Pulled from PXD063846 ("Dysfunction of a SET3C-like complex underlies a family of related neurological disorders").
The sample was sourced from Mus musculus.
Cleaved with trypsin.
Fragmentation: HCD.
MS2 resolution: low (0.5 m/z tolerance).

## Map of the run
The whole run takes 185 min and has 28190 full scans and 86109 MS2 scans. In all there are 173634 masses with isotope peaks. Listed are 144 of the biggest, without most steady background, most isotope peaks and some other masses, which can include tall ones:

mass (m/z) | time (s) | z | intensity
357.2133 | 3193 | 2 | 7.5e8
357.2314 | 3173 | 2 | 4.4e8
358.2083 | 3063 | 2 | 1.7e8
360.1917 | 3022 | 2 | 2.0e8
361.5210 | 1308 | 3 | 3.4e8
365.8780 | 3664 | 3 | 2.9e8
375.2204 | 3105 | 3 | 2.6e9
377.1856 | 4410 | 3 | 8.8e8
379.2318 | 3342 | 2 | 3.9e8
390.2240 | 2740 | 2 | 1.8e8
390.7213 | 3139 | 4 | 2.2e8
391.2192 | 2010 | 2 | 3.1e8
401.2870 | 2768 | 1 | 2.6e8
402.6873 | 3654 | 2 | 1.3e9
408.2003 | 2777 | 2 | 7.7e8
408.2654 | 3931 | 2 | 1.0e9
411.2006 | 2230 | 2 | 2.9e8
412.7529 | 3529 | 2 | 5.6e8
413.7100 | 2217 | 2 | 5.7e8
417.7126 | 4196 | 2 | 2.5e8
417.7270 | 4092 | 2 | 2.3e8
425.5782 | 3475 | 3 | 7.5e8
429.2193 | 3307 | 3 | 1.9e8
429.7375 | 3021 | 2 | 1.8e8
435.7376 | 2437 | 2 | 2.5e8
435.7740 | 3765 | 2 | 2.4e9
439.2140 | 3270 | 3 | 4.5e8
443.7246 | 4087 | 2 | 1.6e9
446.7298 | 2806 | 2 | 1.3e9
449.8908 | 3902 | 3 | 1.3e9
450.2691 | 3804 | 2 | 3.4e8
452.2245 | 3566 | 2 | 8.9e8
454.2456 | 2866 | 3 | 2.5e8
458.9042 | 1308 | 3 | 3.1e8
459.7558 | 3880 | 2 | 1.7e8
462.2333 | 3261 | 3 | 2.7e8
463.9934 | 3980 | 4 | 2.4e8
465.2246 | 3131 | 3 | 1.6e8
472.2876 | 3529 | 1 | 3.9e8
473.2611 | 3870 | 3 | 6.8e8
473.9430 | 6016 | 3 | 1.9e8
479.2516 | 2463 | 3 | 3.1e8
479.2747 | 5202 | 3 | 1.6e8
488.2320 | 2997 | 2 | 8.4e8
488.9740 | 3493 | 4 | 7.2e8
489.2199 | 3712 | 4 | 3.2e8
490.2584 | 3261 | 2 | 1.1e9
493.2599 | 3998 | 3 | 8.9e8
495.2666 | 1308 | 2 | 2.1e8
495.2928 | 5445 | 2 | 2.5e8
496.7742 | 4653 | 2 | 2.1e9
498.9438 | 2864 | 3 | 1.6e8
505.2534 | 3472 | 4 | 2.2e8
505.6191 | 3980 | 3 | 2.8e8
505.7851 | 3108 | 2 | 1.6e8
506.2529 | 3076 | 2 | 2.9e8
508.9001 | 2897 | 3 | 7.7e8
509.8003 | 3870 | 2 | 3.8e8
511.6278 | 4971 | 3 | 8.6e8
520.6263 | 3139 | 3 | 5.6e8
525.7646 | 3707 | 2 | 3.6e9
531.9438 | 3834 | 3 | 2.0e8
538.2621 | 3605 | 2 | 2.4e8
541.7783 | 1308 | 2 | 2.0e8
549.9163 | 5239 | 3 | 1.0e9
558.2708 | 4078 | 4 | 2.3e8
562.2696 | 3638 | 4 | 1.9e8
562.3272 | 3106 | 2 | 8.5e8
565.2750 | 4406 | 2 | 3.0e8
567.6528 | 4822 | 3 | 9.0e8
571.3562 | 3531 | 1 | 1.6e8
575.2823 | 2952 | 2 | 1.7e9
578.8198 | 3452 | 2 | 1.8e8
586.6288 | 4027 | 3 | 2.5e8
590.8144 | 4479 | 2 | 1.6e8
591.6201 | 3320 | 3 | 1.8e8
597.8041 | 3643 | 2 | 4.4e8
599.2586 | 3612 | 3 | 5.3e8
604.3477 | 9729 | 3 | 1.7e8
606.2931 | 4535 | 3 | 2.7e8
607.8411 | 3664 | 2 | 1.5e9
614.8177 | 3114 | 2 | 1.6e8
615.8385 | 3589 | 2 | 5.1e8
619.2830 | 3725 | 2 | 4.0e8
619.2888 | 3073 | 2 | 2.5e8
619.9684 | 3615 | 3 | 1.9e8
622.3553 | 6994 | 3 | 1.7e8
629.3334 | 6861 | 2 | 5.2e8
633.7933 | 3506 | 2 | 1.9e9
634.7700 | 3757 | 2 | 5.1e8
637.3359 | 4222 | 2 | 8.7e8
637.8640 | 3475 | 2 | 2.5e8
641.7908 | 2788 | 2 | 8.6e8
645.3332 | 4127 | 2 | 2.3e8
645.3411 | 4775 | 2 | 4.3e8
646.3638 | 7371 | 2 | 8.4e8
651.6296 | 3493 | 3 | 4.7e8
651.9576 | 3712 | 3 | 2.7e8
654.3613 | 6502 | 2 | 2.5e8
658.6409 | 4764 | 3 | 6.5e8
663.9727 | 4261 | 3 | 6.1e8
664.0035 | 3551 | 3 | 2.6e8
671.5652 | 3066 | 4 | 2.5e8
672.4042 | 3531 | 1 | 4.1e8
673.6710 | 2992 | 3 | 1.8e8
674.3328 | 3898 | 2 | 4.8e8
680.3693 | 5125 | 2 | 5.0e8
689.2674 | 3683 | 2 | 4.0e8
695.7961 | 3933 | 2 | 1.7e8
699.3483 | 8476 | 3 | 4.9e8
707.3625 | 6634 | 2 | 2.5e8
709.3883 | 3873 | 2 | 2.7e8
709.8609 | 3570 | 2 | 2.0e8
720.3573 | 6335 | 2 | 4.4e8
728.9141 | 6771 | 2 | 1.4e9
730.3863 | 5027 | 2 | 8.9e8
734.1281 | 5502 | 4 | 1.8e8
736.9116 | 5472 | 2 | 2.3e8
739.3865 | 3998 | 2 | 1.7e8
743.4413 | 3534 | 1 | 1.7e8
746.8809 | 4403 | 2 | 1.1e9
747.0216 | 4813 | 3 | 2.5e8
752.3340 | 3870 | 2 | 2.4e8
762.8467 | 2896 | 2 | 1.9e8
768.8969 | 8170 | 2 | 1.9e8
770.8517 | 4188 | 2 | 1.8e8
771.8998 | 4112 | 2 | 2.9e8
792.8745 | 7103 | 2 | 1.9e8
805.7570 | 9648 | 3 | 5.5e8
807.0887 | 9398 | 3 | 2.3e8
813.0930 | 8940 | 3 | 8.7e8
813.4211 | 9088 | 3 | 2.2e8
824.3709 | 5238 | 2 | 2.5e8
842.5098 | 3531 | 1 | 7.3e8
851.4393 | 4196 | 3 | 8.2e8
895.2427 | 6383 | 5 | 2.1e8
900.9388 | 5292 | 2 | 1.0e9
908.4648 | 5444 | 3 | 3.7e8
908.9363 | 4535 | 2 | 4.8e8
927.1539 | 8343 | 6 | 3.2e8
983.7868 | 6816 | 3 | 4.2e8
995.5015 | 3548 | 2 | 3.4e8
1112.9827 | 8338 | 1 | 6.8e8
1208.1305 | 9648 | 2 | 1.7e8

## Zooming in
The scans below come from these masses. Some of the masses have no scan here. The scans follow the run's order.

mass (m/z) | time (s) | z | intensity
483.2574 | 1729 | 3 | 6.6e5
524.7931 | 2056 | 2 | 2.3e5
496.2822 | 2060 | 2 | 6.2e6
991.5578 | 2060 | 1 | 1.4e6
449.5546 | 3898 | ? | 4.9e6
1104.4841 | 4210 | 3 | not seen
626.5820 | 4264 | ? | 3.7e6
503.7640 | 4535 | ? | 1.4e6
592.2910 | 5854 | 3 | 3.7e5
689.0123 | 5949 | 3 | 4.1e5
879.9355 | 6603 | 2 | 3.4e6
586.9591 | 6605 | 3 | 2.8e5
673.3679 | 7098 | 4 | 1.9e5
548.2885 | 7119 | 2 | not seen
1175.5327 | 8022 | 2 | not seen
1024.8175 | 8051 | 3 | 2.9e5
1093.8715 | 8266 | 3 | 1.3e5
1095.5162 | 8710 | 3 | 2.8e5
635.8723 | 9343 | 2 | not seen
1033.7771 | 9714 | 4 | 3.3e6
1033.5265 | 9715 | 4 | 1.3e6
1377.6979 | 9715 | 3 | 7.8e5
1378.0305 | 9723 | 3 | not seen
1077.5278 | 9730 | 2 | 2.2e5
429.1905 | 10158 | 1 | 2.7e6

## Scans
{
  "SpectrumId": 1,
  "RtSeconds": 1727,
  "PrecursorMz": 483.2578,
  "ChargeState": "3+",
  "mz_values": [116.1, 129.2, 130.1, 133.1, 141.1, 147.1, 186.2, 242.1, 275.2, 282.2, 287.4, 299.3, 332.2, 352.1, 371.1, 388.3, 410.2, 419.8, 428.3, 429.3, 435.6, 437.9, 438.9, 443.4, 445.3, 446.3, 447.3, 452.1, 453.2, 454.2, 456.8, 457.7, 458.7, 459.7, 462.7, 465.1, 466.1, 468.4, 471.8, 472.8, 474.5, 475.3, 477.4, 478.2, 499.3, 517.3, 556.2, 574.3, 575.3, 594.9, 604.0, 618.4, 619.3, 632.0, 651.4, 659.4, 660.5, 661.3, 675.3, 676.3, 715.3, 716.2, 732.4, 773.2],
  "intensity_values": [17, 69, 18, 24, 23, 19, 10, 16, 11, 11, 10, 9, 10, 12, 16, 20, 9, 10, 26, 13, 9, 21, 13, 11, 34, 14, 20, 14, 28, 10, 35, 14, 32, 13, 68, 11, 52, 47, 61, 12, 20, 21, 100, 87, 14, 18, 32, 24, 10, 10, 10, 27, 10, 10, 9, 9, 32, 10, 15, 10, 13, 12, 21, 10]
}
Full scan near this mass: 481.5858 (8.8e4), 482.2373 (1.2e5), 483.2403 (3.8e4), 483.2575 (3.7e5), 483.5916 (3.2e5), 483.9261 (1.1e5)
Peptide call: K[+57.0215]LEQC[+57.0215]NTELKK
Estimated confidence: 55%
Also possible: [+57.0215]-KLEQC[+57.0215]NTELKK (confidence 20%)
Fragment assignments (best match): prec-H2O+++ = 477.4, y1-H2O+ = 129.2, b7++ = 466.1, b4+ = 556.2, y5+ = 618.4, b3+ = 428.3, y6+ = 732.4, y3+ = 388.3, y1+ = 147.1, y4+ = 517.3, y4-H2O+ = 499.3, b2-NH3+ = 282.2, y2+ = 275.2, y5+ M+1 = 619.3, y10++ = 632.0, b10++ = 651.4, b2+ = 299.3

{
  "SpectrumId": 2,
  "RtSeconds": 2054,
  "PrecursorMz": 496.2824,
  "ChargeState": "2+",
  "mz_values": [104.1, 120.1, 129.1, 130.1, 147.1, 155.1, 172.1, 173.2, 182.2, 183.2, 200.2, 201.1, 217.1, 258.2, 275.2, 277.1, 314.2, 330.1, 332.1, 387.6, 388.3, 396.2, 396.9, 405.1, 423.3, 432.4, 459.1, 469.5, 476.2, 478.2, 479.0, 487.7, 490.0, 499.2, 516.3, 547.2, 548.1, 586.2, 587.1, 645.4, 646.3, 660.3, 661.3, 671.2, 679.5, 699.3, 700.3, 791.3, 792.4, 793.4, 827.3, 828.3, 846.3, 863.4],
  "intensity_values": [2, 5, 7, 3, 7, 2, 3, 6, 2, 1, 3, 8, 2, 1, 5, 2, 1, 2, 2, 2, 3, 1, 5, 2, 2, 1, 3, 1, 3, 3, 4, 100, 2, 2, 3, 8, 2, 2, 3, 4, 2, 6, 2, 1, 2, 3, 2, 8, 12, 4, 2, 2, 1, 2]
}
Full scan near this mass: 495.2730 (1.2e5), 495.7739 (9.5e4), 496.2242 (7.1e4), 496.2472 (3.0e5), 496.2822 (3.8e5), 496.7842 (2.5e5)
Peptide call: QAFEQIKK
Estimated confidence: 99%
Fragment assignments: prec-H2O++ = 487.7, y6+ = 792.4, y1-H2O+ = 129.1, y1+ = 147.1, immonium F = 120.1, y6++ = 396.9, y2+ = 275.2, y6+ M+1 = 793.4, y5+ = 645.4, b4+ = 476.2, a2+ = 172.1, b6-H2O+ = 699.3, y4+ = 516.3, b2+ = 200.2, b4-NH3+ = 459.1, y3+ = 388.3, y7+ = 863.4, b3-NH3+ = 330.1, y5+ M+1 = 646.3

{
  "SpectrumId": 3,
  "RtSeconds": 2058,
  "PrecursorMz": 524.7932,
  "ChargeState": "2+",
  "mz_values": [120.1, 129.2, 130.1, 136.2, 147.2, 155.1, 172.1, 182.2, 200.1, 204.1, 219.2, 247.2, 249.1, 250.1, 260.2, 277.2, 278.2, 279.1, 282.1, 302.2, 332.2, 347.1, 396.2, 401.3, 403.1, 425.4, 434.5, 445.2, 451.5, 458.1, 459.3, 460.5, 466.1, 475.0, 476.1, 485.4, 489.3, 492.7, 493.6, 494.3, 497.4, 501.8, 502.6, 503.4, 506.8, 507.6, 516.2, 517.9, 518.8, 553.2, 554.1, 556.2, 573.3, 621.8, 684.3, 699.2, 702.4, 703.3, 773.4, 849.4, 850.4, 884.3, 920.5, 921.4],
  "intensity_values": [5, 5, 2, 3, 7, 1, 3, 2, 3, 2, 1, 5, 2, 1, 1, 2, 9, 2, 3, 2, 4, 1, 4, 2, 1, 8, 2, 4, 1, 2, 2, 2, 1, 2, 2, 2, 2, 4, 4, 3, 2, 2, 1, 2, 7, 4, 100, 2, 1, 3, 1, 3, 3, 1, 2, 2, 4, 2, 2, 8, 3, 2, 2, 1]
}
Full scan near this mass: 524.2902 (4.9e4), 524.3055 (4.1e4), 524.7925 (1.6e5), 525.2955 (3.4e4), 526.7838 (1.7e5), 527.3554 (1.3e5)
Relative to scan 2, this peptide measures about 57.02 Da heavier. Shared peaks include that scan's b2+ and y1+. Moved by the same mass: scan 2's y2+ to 332.2, y3+ to 445.2, y4+ to 573.3, y5+ to 702.4, y6+ to 849.4.
Peptide call: QAFEQIK[+57.0215]K
Estimated confidence: 75%
Fragment assignments: prec-H2O++ = 516.2, y4-H2O++ = 278.2, y6++ = 425.4, y6+ = 849.4, y1+ = 147.2, y1-H2O+ = 129.2, immonium F = 120.1, y2+ = 332.2, y5+ = 702.4, y3+ = 445.2, y6+ M+1 = 850.4, y4+ = 573.3, b2+ = 200.1, a2+ = 172.1, y4-NH3+ = 556.2, b4-NH3+ = 459.3, b4-H2O+ = 458.1, y5+ M+1 = 703.3

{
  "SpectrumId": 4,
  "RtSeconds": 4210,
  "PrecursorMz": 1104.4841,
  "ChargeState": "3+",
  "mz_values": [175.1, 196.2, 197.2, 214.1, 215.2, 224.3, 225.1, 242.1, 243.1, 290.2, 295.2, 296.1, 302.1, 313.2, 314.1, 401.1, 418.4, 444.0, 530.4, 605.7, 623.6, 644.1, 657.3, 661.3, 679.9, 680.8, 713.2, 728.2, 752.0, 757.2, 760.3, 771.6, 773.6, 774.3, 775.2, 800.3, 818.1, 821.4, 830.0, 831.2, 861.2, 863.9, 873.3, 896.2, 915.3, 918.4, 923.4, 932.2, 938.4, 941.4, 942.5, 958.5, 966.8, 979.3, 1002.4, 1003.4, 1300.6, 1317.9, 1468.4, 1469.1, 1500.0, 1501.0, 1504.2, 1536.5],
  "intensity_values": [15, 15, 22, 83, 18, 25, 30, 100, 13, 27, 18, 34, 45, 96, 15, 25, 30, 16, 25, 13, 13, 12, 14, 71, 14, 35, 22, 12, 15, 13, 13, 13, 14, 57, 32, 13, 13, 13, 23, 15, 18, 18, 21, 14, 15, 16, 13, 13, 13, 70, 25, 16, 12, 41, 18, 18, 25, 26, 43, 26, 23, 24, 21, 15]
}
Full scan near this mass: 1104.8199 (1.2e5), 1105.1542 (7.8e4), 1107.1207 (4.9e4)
Peptide call: QLAPGM[+15.9949]VQQM[+15.9949]QSVC[+57.0215]SDC[+57.0215]NGEGEVINEKDR
Estimated confidence: 98%
Fragment assignments: b2+ = 242.1, b3+ = 313.2, a2+ = 214.1, y5+ = 661.3, y16++ = 941.4, y6+ = 774.3, y12++ = 680.8, b3-NH3+ = 296.1, y6+ M+1 = 775.2, y3+ = 418.4, b2-NH3+ = 225.1, y2+ = 290.2, b2-H2O+ = 224.3, y26++ = 1500.0, b7+ = 713.2, y7+ = 873.3, y15++ or y22-H2O+++ = 861.2, b3-H2O+ = 295.2, y8+ = 1002.4, y1+ = 175.1, y13++ = 760.3, y14++ = 818.1, y11++ = 623.6

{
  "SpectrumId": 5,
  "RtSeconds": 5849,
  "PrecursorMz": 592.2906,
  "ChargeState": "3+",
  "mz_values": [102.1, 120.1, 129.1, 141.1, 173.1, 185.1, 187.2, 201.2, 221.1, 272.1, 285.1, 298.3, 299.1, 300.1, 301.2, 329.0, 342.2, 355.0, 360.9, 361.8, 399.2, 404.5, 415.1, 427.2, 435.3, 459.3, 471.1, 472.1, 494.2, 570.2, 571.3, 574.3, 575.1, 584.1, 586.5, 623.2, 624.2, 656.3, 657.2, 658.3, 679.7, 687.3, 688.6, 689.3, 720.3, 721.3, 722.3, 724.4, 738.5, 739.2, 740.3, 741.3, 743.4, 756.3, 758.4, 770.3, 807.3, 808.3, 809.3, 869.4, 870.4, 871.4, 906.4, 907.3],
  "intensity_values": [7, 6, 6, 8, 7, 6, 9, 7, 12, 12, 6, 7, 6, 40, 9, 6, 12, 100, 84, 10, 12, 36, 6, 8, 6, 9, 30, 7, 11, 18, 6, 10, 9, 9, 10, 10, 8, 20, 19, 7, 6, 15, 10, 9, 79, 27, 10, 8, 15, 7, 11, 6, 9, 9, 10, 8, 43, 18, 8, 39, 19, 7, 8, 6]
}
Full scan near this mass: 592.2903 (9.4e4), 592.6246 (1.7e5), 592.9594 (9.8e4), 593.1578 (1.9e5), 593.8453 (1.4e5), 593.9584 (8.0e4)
Peptide call: LWVPDEEVSPETM[+15.9949]VK
Estimated confidence: 99%
Fragment assignments: y6++ = 360.9, y6+ = 720.3, y7+ = 807.3, b2+ = 300.1, b7+ = 869.4, y7++ = 404.5, y6+ M+1 = 721.3, b7+ M+1 = 870.4, y7+ M+1 = 808.3, y13++ = 738.5, b3+ = 399.2, a2+ = 272.1, y4+ = 494.2, b6+ = 740.3, prec-H2O+++ = 586.5, y5+ = 623.2, b13-H2O++ = 756.3, y12++ = 689.3, y8+ = 906.4, b7++ = 435.3, y1-H2O+ = 129.1, b6+ M+1 = 741.3

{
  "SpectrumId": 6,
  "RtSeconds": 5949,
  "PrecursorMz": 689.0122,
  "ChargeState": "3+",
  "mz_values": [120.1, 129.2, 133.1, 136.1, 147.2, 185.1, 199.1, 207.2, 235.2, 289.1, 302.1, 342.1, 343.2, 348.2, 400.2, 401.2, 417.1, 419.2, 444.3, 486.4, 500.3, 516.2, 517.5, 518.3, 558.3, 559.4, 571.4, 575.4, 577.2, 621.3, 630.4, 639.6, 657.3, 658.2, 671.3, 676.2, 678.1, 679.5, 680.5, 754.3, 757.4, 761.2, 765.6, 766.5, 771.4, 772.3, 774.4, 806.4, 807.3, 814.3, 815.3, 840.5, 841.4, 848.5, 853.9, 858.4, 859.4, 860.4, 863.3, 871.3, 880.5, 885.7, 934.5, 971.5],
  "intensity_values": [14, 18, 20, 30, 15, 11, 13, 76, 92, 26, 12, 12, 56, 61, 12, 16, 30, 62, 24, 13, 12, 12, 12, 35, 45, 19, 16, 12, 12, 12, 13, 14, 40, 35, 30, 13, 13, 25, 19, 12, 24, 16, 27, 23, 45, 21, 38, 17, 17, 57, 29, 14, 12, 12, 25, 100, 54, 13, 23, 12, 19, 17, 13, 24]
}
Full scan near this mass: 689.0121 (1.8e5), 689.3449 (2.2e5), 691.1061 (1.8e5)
Peptide call: SFLAVC[+57.0215]QQC[+57.0215]LSNVNTPVK
Estimated confidence: 99%
Fragment assignments: y8+ = 858.4, b2+ = 235.2, a2+ = 207.2, b4+ = 419.2, b3+ = 348.2, y3+ = 343.2, y7+ = 771.4, y5+ = 558.3, y6+ = 657.3, y13++ = 774.4, b5+ = 518.3, y4+ = 444.3, y9+ = 971.5, y7+ M+1 = 772.3, y5+ M+1 = 559.4, b7+ = 806.4, b4-H2O+ = 401.2, y1+ = 147.2, immonium F = 120.1, y8-H2O+ = 840.5, y9++ = 486.4, b8+ = 934.5, y11++ = 630.4, b13++ or y7-NH3+ = 754.3

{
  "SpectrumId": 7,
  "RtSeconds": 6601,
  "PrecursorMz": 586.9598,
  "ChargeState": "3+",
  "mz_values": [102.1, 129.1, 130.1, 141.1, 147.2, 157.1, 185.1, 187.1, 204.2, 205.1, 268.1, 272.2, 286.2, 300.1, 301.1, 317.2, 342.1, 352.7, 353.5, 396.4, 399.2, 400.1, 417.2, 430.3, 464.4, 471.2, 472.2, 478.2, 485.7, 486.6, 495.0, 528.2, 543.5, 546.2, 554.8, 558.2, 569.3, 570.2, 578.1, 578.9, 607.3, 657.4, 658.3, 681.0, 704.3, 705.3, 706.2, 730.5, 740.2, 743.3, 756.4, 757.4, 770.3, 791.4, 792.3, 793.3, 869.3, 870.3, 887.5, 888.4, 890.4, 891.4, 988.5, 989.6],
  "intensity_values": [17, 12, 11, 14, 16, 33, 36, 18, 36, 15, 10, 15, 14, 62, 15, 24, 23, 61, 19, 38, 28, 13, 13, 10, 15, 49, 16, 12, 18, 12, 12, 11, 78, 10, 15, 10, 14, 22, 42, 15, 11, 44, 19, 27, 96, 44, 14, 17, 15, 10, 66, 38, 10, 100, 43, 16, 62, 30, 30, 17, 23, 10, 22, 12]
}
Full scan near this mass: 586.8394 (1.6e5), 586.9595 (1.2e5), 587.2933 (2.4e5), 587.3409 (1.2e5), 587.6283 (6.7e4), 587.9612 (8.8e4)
Relative to scan 5, the neutral mass is about 15.99 Da lighter. Recurring here: scan 5's b2+, b3+, b6+ and b7+. Shifted by that mass, divided by the ion's charge: that scan's y4+ to 478.2, y5+ to 607.3, y6+ to 704.3, y6++ to 352.7, y7+ to 791.4.
Peptide call: LWVPDEEVSPETMVK
Estimated confidence: 99%
Fragment assignments: y7+ = 791.4, y6+ = 704.3, b2+ = 300.1, b7+ = 869.3, y6++ = 352.7, y6+ M+1 = 705.3, y7+ M+1 = 792.3, y7++ = 396.4, b7+ M+1 = 870.3, b3+ = 399.2, y12++ = 681.0, y8+ = 890.4, y13++ = 730.5, b6+ = 740.2, y4+ = 478.2, y5+ = 607.3, b9++ = 528.2, y8+ M+1 = 891.4

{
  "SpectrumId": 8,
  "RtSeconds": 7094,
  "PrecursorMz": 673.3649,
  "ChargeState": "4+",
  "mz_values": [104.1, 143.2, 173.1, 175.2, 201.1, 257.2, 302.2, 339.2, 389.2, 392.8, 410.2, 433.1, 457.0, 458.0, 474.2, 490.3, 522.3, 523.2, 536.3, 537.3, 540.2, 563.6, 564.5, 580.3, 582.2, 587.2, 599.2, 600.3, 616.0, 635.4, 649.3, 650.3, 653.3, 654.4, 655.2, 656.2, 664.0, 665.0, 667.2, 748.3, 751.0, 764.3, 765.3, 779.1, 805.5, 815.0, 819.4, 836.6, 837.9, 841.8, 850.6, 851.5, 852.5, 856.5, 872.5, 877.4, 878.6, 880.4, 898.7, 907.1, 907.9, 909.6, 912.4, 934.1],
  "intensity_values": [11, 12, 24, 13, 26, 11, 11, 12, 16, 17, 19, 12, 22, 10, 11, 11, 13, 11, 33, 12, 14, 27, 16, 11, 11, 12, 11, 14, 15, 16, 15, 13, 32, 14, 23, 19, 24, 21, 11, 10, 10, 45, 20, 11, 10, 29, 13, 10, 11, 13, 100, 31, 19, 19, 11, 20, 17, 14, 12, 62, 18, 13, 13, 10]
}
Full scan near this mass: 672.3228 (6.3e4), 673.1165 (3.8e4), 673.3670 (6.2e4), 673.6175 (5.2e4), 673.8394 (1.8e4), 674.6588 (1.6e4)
Peptide call: RPVINAGDGVGEHPTQALLDIFTIR via the M+1 peak
Estimated confidence: 85%
Fragment assignments: b17++ = 850.6, b18++ = 907.1, y6+ = 764.3, y4+ = 536.3, b16++ = 815.0, y7+ = 877.4, y6+ M+1 = 765.3, y3+ = 389.2, y5+ = 649.3, b9+ = 880.4, y1+ = 175.2, y4+ M+1 = 537.3, b5+ = 580.3, b10++ = 490.3, y17++ = 934.1, b15++ = 751.0

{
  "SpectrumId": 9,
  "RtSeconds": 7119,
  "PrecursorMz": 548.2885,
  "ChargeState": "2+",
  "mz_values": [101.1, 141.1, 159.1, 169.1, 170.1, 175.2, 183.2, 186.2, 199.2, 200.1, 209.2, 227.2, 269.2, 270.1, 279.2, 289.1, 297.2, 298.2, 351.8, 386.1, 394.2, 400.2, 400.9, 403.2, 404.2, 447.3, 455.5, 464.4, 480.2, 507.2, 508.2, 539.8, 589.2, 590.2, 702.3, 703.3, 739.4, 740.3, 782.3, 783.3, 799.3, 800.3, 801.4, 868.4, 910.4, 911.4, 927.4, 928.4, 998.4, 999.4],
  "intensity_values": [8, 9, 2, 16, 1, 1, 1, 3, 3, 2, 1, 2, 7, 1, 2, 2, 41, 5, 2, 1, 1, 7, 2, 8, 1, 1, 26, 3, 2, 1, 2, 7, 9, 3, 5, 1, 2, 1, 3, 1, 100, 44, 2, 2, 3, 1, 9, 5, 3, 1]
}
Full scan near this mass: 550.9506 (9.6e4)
Peptide call: PAQPLWNNR
Estimated confidence: 99%
Fragment assignments: y6+ = 799.3, y6+ M+1 = 800.3, b3+ = 297.2, b2+ = 169.1, y7+ = 927.4, a2+ = 141.1, y4+ = 589.2, y3+ = 403.2, a3+ = 269.2, y6++ = 400.2, y5+ = 702.3, y7+ M+1 = 928.4, y7-NH3+ = 910.4, y7++ = 464.4, y8+ = 998.4, y6-NH3+ = 782.3, y4+ M+1 = 590.2, b3-H2O+ = 279.2, y5++ = 351.8, y2+ = 289.1, immonium W = 159.1, y8+ M+1 = 999.4, y5+ M+1 = 703.3, y7-NH3+ M+1 = 911.4, y3+ M+1 = 404.2, b4+ = 394.2, b5+ = 507.2, y6-NH3+ M+1 = 783.3

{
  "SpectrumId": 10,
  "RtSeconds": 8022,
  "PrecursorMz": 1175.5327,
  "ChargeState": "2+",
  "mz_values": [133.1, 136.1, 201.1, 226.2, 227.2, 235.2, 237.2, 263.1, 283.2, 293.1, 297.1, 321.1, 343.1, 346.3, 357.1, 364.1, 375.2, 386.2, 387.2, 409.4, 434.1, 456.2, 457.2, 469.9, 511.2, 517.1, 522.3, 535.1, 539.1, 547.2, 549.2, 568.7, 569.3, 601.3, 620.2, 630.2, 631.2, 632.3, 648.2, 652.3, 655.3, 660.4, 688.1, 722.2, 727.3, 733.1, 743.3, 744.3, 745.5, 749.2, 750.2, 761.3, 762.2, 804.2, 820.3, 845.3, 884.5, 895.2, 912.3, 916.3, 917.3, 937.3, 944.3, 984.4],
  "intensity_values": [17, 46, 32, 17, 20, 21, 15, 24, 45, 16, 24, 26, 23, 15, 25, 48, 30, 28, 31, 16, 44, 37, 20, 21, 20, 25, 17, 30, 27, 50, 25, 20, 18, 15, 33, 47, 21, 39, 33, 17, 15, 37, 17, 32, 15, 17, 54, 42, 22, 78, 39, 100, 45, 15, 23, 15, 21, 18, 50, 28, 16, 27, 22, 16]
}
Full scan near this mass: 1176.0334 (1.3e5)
Peptide call: ILC[+57.0215]C[+57.0215]ITPQAPQC[+57.0215]YAEYVTY
Estimated confidence: 90%
Fragment assignments: b6+ = 761.3, b6-H2O+ = 743.3, b4+ = 547.2, immonium Y = 136.1, y2+ = 283.2, b6+ M+1 = 762.2, b5+ = 660.4, b3+ = 387.2, b2+ = 227.2, y6-H2O+ = 727.3

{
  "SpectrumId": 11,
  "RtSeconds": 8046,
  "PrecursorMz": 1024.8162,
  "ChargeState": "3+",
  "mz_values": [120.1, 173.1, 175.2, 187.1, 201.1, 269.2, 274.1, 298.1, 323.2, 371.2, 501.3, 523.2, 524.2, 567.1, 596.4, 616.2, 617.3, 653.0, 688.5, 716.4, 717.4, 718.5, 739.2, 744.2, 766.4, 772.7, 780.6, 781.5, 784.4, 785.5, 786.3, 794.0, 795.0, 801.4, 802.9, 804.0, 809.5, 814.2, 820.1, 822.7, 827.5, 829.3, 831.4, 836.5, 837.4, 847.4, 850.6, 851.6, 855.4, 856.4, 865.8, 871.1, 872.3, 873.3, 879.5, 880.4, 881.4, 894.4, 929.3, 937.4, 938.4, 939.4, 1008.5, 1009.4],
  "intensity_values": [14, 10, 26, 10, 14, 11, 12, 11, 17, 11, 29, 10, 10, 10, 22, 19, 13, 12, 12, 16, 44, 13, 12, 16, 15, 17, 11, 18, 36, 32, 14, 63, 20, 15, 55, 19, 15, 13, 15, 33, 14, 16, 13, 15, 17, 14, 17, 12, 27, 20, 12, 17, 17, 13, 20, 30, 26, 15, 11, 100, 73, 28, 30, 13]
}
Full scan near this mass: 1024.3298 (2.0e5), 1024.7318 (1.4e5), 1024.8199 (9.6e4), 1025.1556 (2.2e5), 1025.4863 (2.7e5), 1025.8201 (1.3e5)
Peptide call: no confident match

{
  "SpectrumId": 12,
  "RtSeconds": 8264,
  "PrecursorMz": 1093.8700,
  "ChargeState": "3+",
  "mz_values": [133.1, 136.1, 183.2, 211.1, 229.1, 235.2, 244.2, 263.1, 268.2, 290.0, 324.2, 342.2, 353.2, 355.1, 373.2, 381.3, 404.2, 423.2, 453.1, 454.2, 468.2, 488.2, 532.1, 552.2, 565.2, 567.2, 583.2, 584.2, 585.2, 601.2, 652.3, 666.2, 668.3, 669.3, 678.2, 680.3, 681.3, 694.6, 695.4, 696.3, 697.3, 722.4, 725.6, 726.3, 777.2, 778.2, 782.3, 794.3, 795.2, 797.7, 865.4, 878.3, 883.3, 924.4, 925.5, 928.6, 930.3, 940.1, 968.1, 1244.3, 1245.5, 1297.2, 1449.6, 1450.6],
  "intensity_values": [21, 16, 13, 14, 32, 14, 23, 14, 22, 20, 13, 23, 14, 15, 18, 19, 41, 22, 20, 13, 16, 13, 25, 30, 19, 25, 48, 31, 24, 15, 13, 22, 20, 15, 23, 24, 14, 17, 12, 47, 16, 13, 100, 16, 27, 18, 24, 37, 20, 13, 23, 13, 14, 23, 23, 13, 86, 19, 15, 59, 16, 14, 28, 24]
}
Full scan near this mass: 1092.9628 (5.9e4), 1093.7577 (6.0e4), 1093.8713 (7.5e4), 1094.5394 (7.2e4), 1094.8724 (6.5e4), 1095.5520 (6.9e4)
Peptide call: VYC[+57.0215]ENQPMLPIGLSDIPGEAMVK[+57.0215]LYC[+57.0215]PK
Estimated confidence: 70%
Fragment assignments: y12++ = 725.6, y3+ = 404.2, b6+ = 794.3, b4+ = 552.2, y12+ = 1449.6, b6-NH3+ = 777.2, y4+ = 567.2, y12+ M+1 = 1450.6, y5+ = 680.3, y6+ = 865.4, y2+ = 244.2, b5+ = 666.2, b3+ = 423.2, b6+ M+1 = 795.2, immonium Y = 136.1, y17++ = 968.1, a2+ = 235.2, b2+ = 263.1, y15++ = 883.3

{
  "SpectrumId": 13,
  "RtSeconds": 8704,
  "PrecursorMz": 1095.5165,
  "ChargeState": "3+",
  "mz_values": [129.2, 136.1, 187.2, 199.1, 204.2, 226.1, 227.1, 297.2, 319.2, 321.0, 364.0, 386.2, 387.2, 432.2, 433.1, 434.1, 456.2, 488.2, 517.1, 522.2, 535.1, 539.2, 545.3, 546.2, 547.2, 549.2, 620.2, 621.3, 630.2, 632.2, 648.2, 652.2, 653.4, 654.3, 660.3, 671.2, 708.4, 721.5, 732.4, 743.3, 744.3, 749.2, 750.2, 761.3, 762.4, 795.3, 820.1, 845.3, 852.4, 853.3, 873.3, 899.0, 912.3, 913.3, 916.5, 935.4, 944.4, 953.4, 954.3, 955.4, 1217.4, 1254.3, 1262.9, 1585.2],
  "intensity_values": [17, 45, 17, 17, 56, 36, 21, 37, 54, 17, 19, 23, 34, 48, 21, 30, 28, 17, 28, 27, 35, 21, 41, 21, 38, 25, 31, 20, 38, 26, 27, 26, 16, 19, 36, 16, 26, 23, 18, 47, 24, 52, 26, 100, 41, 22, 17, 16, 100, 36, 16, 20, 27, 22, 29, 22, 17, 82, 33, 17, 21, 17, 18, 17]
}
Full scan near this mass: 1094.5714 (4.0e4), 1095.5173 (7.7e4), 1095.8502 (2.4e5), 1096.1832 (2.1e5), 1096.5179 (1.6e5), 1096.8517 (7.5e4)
Against scan 10, the neutral mass is about 934.48 Da heavier. Recurring here: scan 10's b3+, b4+, b5+ and b6+.
Peptide call: ILC[+57.0215]C[+57.0215]ITPQAPQC[+57.0215]YAEYVTYTGSYLLDGK
Estimated confidence: 99%
Fragment assignments: y8+ = 852.4, b6+ = 761.3, y9+ = 953.4, y2+ = 204.2, y3+ = 319.2, y4+ = 432.2, b6-H2O+ = 743.3, immonium Y = 136.1, y5+ = 545.3, b6+ M+1 = 762.4, b4+ = 547.2, b5+ = 660.3, y8+ M+1 = 853.3, b3+ = 387.2, y9+ M+1 = 954.3, y6+ = 708.4, b6-H2O+ M+1 = 744.3, y7+ = 795.3, y9-H2O+ = 935.4, b20++ or y11+ = 1217.4, y22++ = 1262.9, y2-NH3+ = 187.2, a2+ = 199.1, y1-H2O+ = 129.2

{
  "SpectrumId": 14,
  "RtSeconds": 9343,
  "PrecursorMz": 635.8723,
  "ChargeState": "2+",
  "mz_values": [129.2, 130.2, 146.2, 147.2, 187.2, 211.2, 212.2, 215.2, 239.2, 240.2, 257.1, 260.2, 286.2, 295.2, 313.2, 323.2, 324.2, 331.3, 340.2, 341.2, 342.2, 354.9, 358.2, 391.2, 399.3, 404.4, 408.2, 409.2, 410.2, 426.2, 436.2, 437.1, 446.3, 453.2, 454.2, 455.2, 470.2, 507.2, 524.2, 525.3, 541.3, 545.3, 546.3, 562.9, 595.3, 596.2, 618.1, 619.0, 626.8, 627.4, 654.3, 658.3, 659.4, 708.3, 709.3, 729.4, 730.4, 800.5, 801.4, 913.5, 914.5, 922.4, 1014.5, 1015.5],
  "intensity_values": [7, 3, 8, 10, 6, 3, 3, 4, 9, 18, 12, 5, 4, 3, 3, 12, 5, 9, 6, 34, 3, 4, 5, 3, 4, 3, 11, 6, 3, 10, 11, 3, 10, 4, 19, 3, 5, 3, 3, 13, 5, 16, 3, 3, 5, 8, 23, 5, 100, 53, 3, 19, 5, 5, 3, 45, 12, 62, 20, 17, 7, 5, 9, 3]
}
Peptide call: QQTLAAIVDAIK
Estimated confidence: 99%
Fragment assignments: prec-H2O++ = 626.8, y8+ = 800.5, y7+ = 729.4, b3-NH3+ = 341.2, y8+ M+1 = 801.4, b4-NH3+ = 454.2, y6+ = 658.3, b2-NH3+ = 240.2, y9+ = 913.5, y5+ = 545.3, b5-NH3+ = 525.3, b2+ = 257.1, y7+ M+1 = 730.4, y1+ = 147.2, y4+ = 446.3, b2-H2O+ = 239.2, y3+ = 331.3, y10+ = 1014.5, b6-NH3+ = 596.2, y9+ M+1 = 914.5, b3-H2O+ = 340.2, b7-H2O+ = 708.3, y2+ = 260.2, b9-H2O+ = 922.4, b6-H2O+ = 595.3, y6+ M+1 = 659.4, b3+ = 358.2, b4-H2O+ = 453.2, b5-H2O+ = 524.2, y3-H2O+ = 313.2, y10+ M+1 = 1015.5, b4-NH3+ M+1 = 455.2, y5+ M+1 = 546.3

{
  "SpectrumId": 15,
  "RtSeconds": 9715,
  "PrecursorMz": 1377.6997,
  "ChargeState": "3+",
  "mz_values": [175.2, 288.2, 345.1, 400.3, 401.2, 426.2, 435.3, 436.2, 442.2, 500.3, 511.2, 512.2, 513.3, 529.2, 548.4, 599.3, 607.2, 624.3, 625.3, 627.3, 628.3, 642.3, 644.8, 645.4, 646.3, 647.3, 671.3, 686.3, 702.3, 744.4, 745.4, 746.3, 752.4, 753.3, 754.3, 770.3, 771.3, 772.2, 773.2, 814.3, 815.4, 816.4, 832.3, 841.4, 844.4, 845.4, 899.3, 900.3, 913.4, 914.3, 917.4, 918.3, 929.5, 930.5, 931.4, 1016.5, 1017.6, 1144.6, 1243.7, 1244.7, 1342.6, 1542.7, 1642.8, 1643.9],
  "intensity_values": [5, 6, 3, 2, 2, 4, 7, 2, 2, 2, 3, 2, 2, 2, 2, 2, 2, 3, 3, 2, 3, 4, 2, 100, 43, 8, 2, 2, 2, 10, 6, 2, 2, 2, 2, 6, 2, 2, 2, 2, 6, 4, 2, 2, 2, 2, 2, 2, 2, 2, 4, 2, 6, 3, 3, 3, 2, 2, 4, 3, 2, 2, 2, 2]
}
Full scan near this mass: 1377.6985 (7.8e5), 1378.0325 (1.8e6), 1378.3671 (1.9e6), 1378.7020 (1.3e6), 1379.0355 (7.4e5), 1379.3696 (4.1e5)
Peptide call: DDNPSLQFEAAWALTNIASGTSAQTQAVVQSNAVPLFLR
Estimated confidence: 99%
Fragment assignments: y5+ = 645.4, y5+ M+1 = 646.3, y6+ = 744.4, y3+ = 435.3, y6+ M+1 = 745.4, y7+ = 815.4, b7+ = 770.3, y2+ = 288.2, y8+ = 929.5, y1+ = 175.2, y11+ = 1243.7, b6+ = 642.3, b8+ = 917.4, y7+ M+1 = 816.4, y8+ M+1 = 930.5, b6-H2O+ = 624.3, b5-H2O+ = 511.2, y5-NH3+ = 628.3, y11+ M+1 = 1244.7, y9+ = 1016.5, b3+ = 345.1, b5+ = 529.2, b7+ M+1 = 771.3, b7-NH3+ = 753.3, b8+ M+1 = 918.3, b8-NH3+ = 900.3, y3+ M+1 = 436.2, b8-H2O+ = 899.3, y10+ = 1144.6, b7-H2O+ = 752.4, y4+ = 548.4, y9+ M+1 = 1017.6

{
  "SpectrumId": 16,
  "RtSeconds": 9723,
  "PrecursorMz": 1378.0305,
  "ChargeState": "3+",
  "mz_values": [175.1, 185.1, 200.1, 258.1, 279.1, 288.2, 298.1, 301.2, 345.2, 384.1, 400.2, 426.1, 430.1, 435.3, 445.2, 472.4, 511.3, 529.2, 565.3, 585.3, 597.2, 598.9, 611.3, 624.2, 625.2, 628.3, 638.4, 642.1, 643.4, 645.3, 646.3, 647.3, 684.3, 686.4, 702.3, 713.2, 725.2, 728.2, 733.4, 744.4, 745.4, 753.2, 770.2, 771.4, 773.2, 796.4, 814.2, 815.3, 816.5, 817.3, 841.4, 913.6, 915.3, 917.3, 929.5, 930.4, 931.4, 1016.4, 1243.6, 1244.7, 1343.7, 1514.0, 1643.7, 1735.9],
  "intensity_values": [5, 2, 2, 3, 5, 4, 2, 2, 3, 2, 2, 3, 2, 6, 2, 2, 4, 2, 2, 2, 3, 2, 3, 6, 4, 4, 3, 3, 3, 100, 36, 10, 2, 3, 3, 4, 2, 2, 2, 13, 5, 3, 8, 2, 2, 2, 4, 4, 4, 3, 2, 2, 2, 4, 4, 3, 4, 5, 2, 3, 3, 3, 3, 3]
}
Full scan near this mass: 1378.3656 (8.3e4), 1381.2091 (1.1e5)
Peptide call: DDNPSLQFEAAWALTNIASGTSAQTQAVVQSNAVPLFLR via the M+1 peak
Estimated confidence: 80%
Fragment assignments: y5+ = 645.3, y5+ M+1 = 646.3, y6+ = 744.4, b7+ = 770.2, b6-H2O+ = 624.2, y3+ = 435.3, y1+ = 175.1, y6+ M+1 = 745.4, y9+ = 1016.4, y8+ = 929.5, y2+ = 288.2, y5-NH3+ = 628.3, y7+ = 815.3, b8+ = 917.3, b3+ = 345.2, b6+ = 642.1, y26++ = 1343.7, b7-NH3+ = 753.2, b5+ = 529.2, y11+ = 1243.6

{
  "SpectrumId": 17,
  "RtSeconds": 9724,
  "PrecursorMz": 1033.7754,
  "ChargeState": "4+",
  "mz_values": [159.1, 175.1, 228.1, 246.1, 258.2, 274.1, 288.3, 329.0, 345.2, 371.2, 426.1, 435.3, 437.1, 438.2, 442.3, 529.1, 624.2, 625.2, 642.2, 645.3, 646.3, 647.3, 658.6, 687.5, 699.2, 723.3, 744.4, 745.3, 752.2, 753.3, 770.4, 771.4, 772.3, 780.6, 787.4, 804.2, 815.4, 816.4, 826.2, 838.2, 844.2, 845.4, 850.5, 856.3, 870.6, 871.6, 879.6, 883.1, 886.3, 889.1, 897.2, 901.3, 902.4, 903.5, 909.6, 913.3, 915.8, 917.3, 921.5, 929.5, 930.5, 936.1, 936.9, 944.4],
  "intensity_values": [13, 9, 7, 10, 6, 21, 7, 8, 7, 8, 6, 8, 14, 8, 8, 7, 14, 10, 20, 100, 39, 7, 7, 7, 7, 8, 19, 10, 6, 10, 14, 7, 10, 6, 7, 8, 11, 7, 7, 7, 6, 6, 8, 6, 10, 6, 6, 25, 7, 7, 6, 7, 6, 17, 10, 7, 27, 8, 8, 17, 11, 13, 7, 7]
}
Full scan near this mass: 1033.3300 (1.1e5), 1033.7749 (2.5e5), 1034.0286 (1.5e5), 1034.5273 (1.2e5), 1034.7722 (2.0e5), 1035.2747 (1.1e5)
Peptide call: DDNPSLQFEAAWALTNIASGTSAQTQAVVQSNAVPLFLR via the M+1 peak
Estimated confidence: 85%
Fragment assignments: y5+ = 645.3, y5+ M+1 = 646.3, b6+ = 642.2, y6+ = 744.4, y8+ = 929.5, b7+ = 770.4, b6-H2O+ = 624.2, immonium W = 159.1, y7+ = 815.4, y8+ M+1 = 930.5, y6+ M+1 = 745.3, b7-NH3+ = 753.3, y1+ = 175.1, y3+ = 435.3, b4+ = 442.3, b13++ = 723.3, b8+ = 917.3, y17++ = 921.5, b5+ = 529.1, y7+ M+1 = 816.4, y2+ = 288.3, b3+ = 345.2

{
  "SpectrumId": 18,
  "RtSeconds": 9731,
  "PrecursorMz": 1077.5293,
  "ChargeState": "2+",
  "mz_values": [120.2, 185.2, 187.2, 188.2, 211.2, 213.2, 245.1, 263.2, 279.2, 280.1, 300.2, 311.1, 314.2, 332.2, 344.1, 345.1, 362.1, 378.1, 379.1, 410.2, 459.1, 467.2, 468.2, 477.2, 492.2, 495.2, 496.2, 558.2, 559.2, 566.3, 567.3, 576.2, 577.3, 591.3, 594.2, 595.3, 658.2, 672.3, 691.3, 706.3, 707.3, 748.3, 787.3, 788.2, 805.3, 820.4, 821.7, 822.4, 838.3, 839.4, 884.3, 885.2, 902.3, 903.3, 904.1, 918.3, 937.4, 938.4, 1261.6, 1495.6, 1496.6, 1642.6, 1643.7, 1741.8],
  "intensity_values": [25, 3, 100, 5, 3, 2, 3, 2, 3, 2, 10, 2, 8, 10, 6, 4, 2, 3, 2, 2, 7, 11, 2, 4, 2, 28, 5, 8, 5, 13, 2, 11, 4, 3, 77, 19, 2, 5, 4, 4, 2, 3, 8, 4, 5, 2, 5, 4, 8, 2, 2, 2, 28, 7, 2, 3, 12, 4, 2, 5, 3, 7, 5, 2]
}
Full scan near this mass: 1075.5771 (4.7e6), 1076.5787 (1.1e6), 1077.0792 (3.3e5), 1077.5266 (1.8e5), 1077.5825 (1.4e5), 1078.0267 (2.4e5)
Peptide call: PSFYVPM[+15.9949]VDVNDDFVLLPA
Estimated confidence: 99%
Fragment assignments: y2+ = 187.2, b5+ = 594.2, b4+ = 495.2, immonium F = 120.2, b5+ M+1 = 595.3, a5+ = 566.3, b8+ = 937.4, b5-H2O+ = 576.2, a4+ = 467.2, b3+ = 332.2, y3+ = 300.2, b7+ = 838.3, b3-H2O+ = 314.2, b14+ = 1642.6, b4+ M+1 = 496.2, b14+ M+1 = 1643.7, b13+ = 1495.6, b4-H2O+ = 477.2, b6+ = 691.3, b8+ M+1 = 938.4, b2+ = 185.2, b13+ M+1 = 1496.6, b7+ M+1 = 839.4, b15+ = 1741.8, b7-H2O+ = 820.4

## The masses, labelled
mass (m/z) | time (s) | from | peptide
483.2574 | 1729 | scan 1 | K[+57.0215]LEQC[+57.0215]NTELKK (uncertain)
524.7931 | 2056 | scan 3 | QAFEQIK[+57.0215]K (uncertain)
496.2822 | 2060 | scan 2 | QAFEQIKK
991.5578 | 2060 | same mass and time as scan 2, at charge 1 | QAFEQIKK
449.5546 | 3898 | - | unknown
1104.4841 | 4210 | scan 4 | QLAPGM[+15.9949]VQQM[+15.9949]QSVC[+57.0215]SDC[+57.0215]NGEGEVINEKDR
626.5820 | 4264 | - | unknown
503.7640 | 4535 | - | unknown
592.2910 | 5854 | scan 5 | LWVPDEEVSPETM[+15.9949]VK
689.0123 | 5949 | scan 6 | SFLAVC[+57.0215]QQC[+57.0215]LSNVNTPVK
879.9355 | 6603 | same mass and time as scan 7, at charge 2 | LWVPDEEVSPETMVK
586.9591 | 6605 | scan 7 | LWVPDEEVSPETMVK
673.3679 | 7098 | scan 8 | RPVINAGDGVGEHPTQALLDIFTIR via the M+1 peak
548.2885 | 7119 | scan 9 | PAQPLWNNR
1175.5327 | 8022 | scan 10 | ILC[+57.0215]C[+57.0215]ITPQAPQC[+57.0215]YAEYVTY
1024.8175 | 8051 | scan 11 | unknown
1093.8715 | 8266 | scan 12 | VYC[+57.0215]ENQPMLPIGLSDIPGEAMVK[+57.0215]LYC[+57.0215]PK (uncertain)
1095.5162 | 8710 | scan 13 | ILC[+57.0215]C[+57.0215]ITPQAPQC[+57.0215]YAEYVTYTGSYLLDGK
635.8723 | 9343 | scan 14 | QQTLAAIVDAIK
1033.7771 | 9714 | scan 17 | DDNPSLQFEAAWALTNIASGTSAQTQAVVQSNAVPLFLR via the M+1 peak
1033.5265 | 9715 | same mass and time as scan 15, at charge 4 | DDNPSLQFEAAWALTNIASGTSAQTQAVVQSNAVPLFLR
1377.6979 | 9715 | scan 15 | DDNPSLQFEAAWALTNIASGTSAQTQAVVQSNAVPLFLR
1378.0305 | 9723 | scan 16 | DDNPSLQFEAAWALTNIASGTSAQTQAVVQSNAVPLFLR via the M+1 peak (uncertain)
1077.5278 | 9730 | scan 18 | PSFYVPM[+15.9949]VDVNDDFVLLPA
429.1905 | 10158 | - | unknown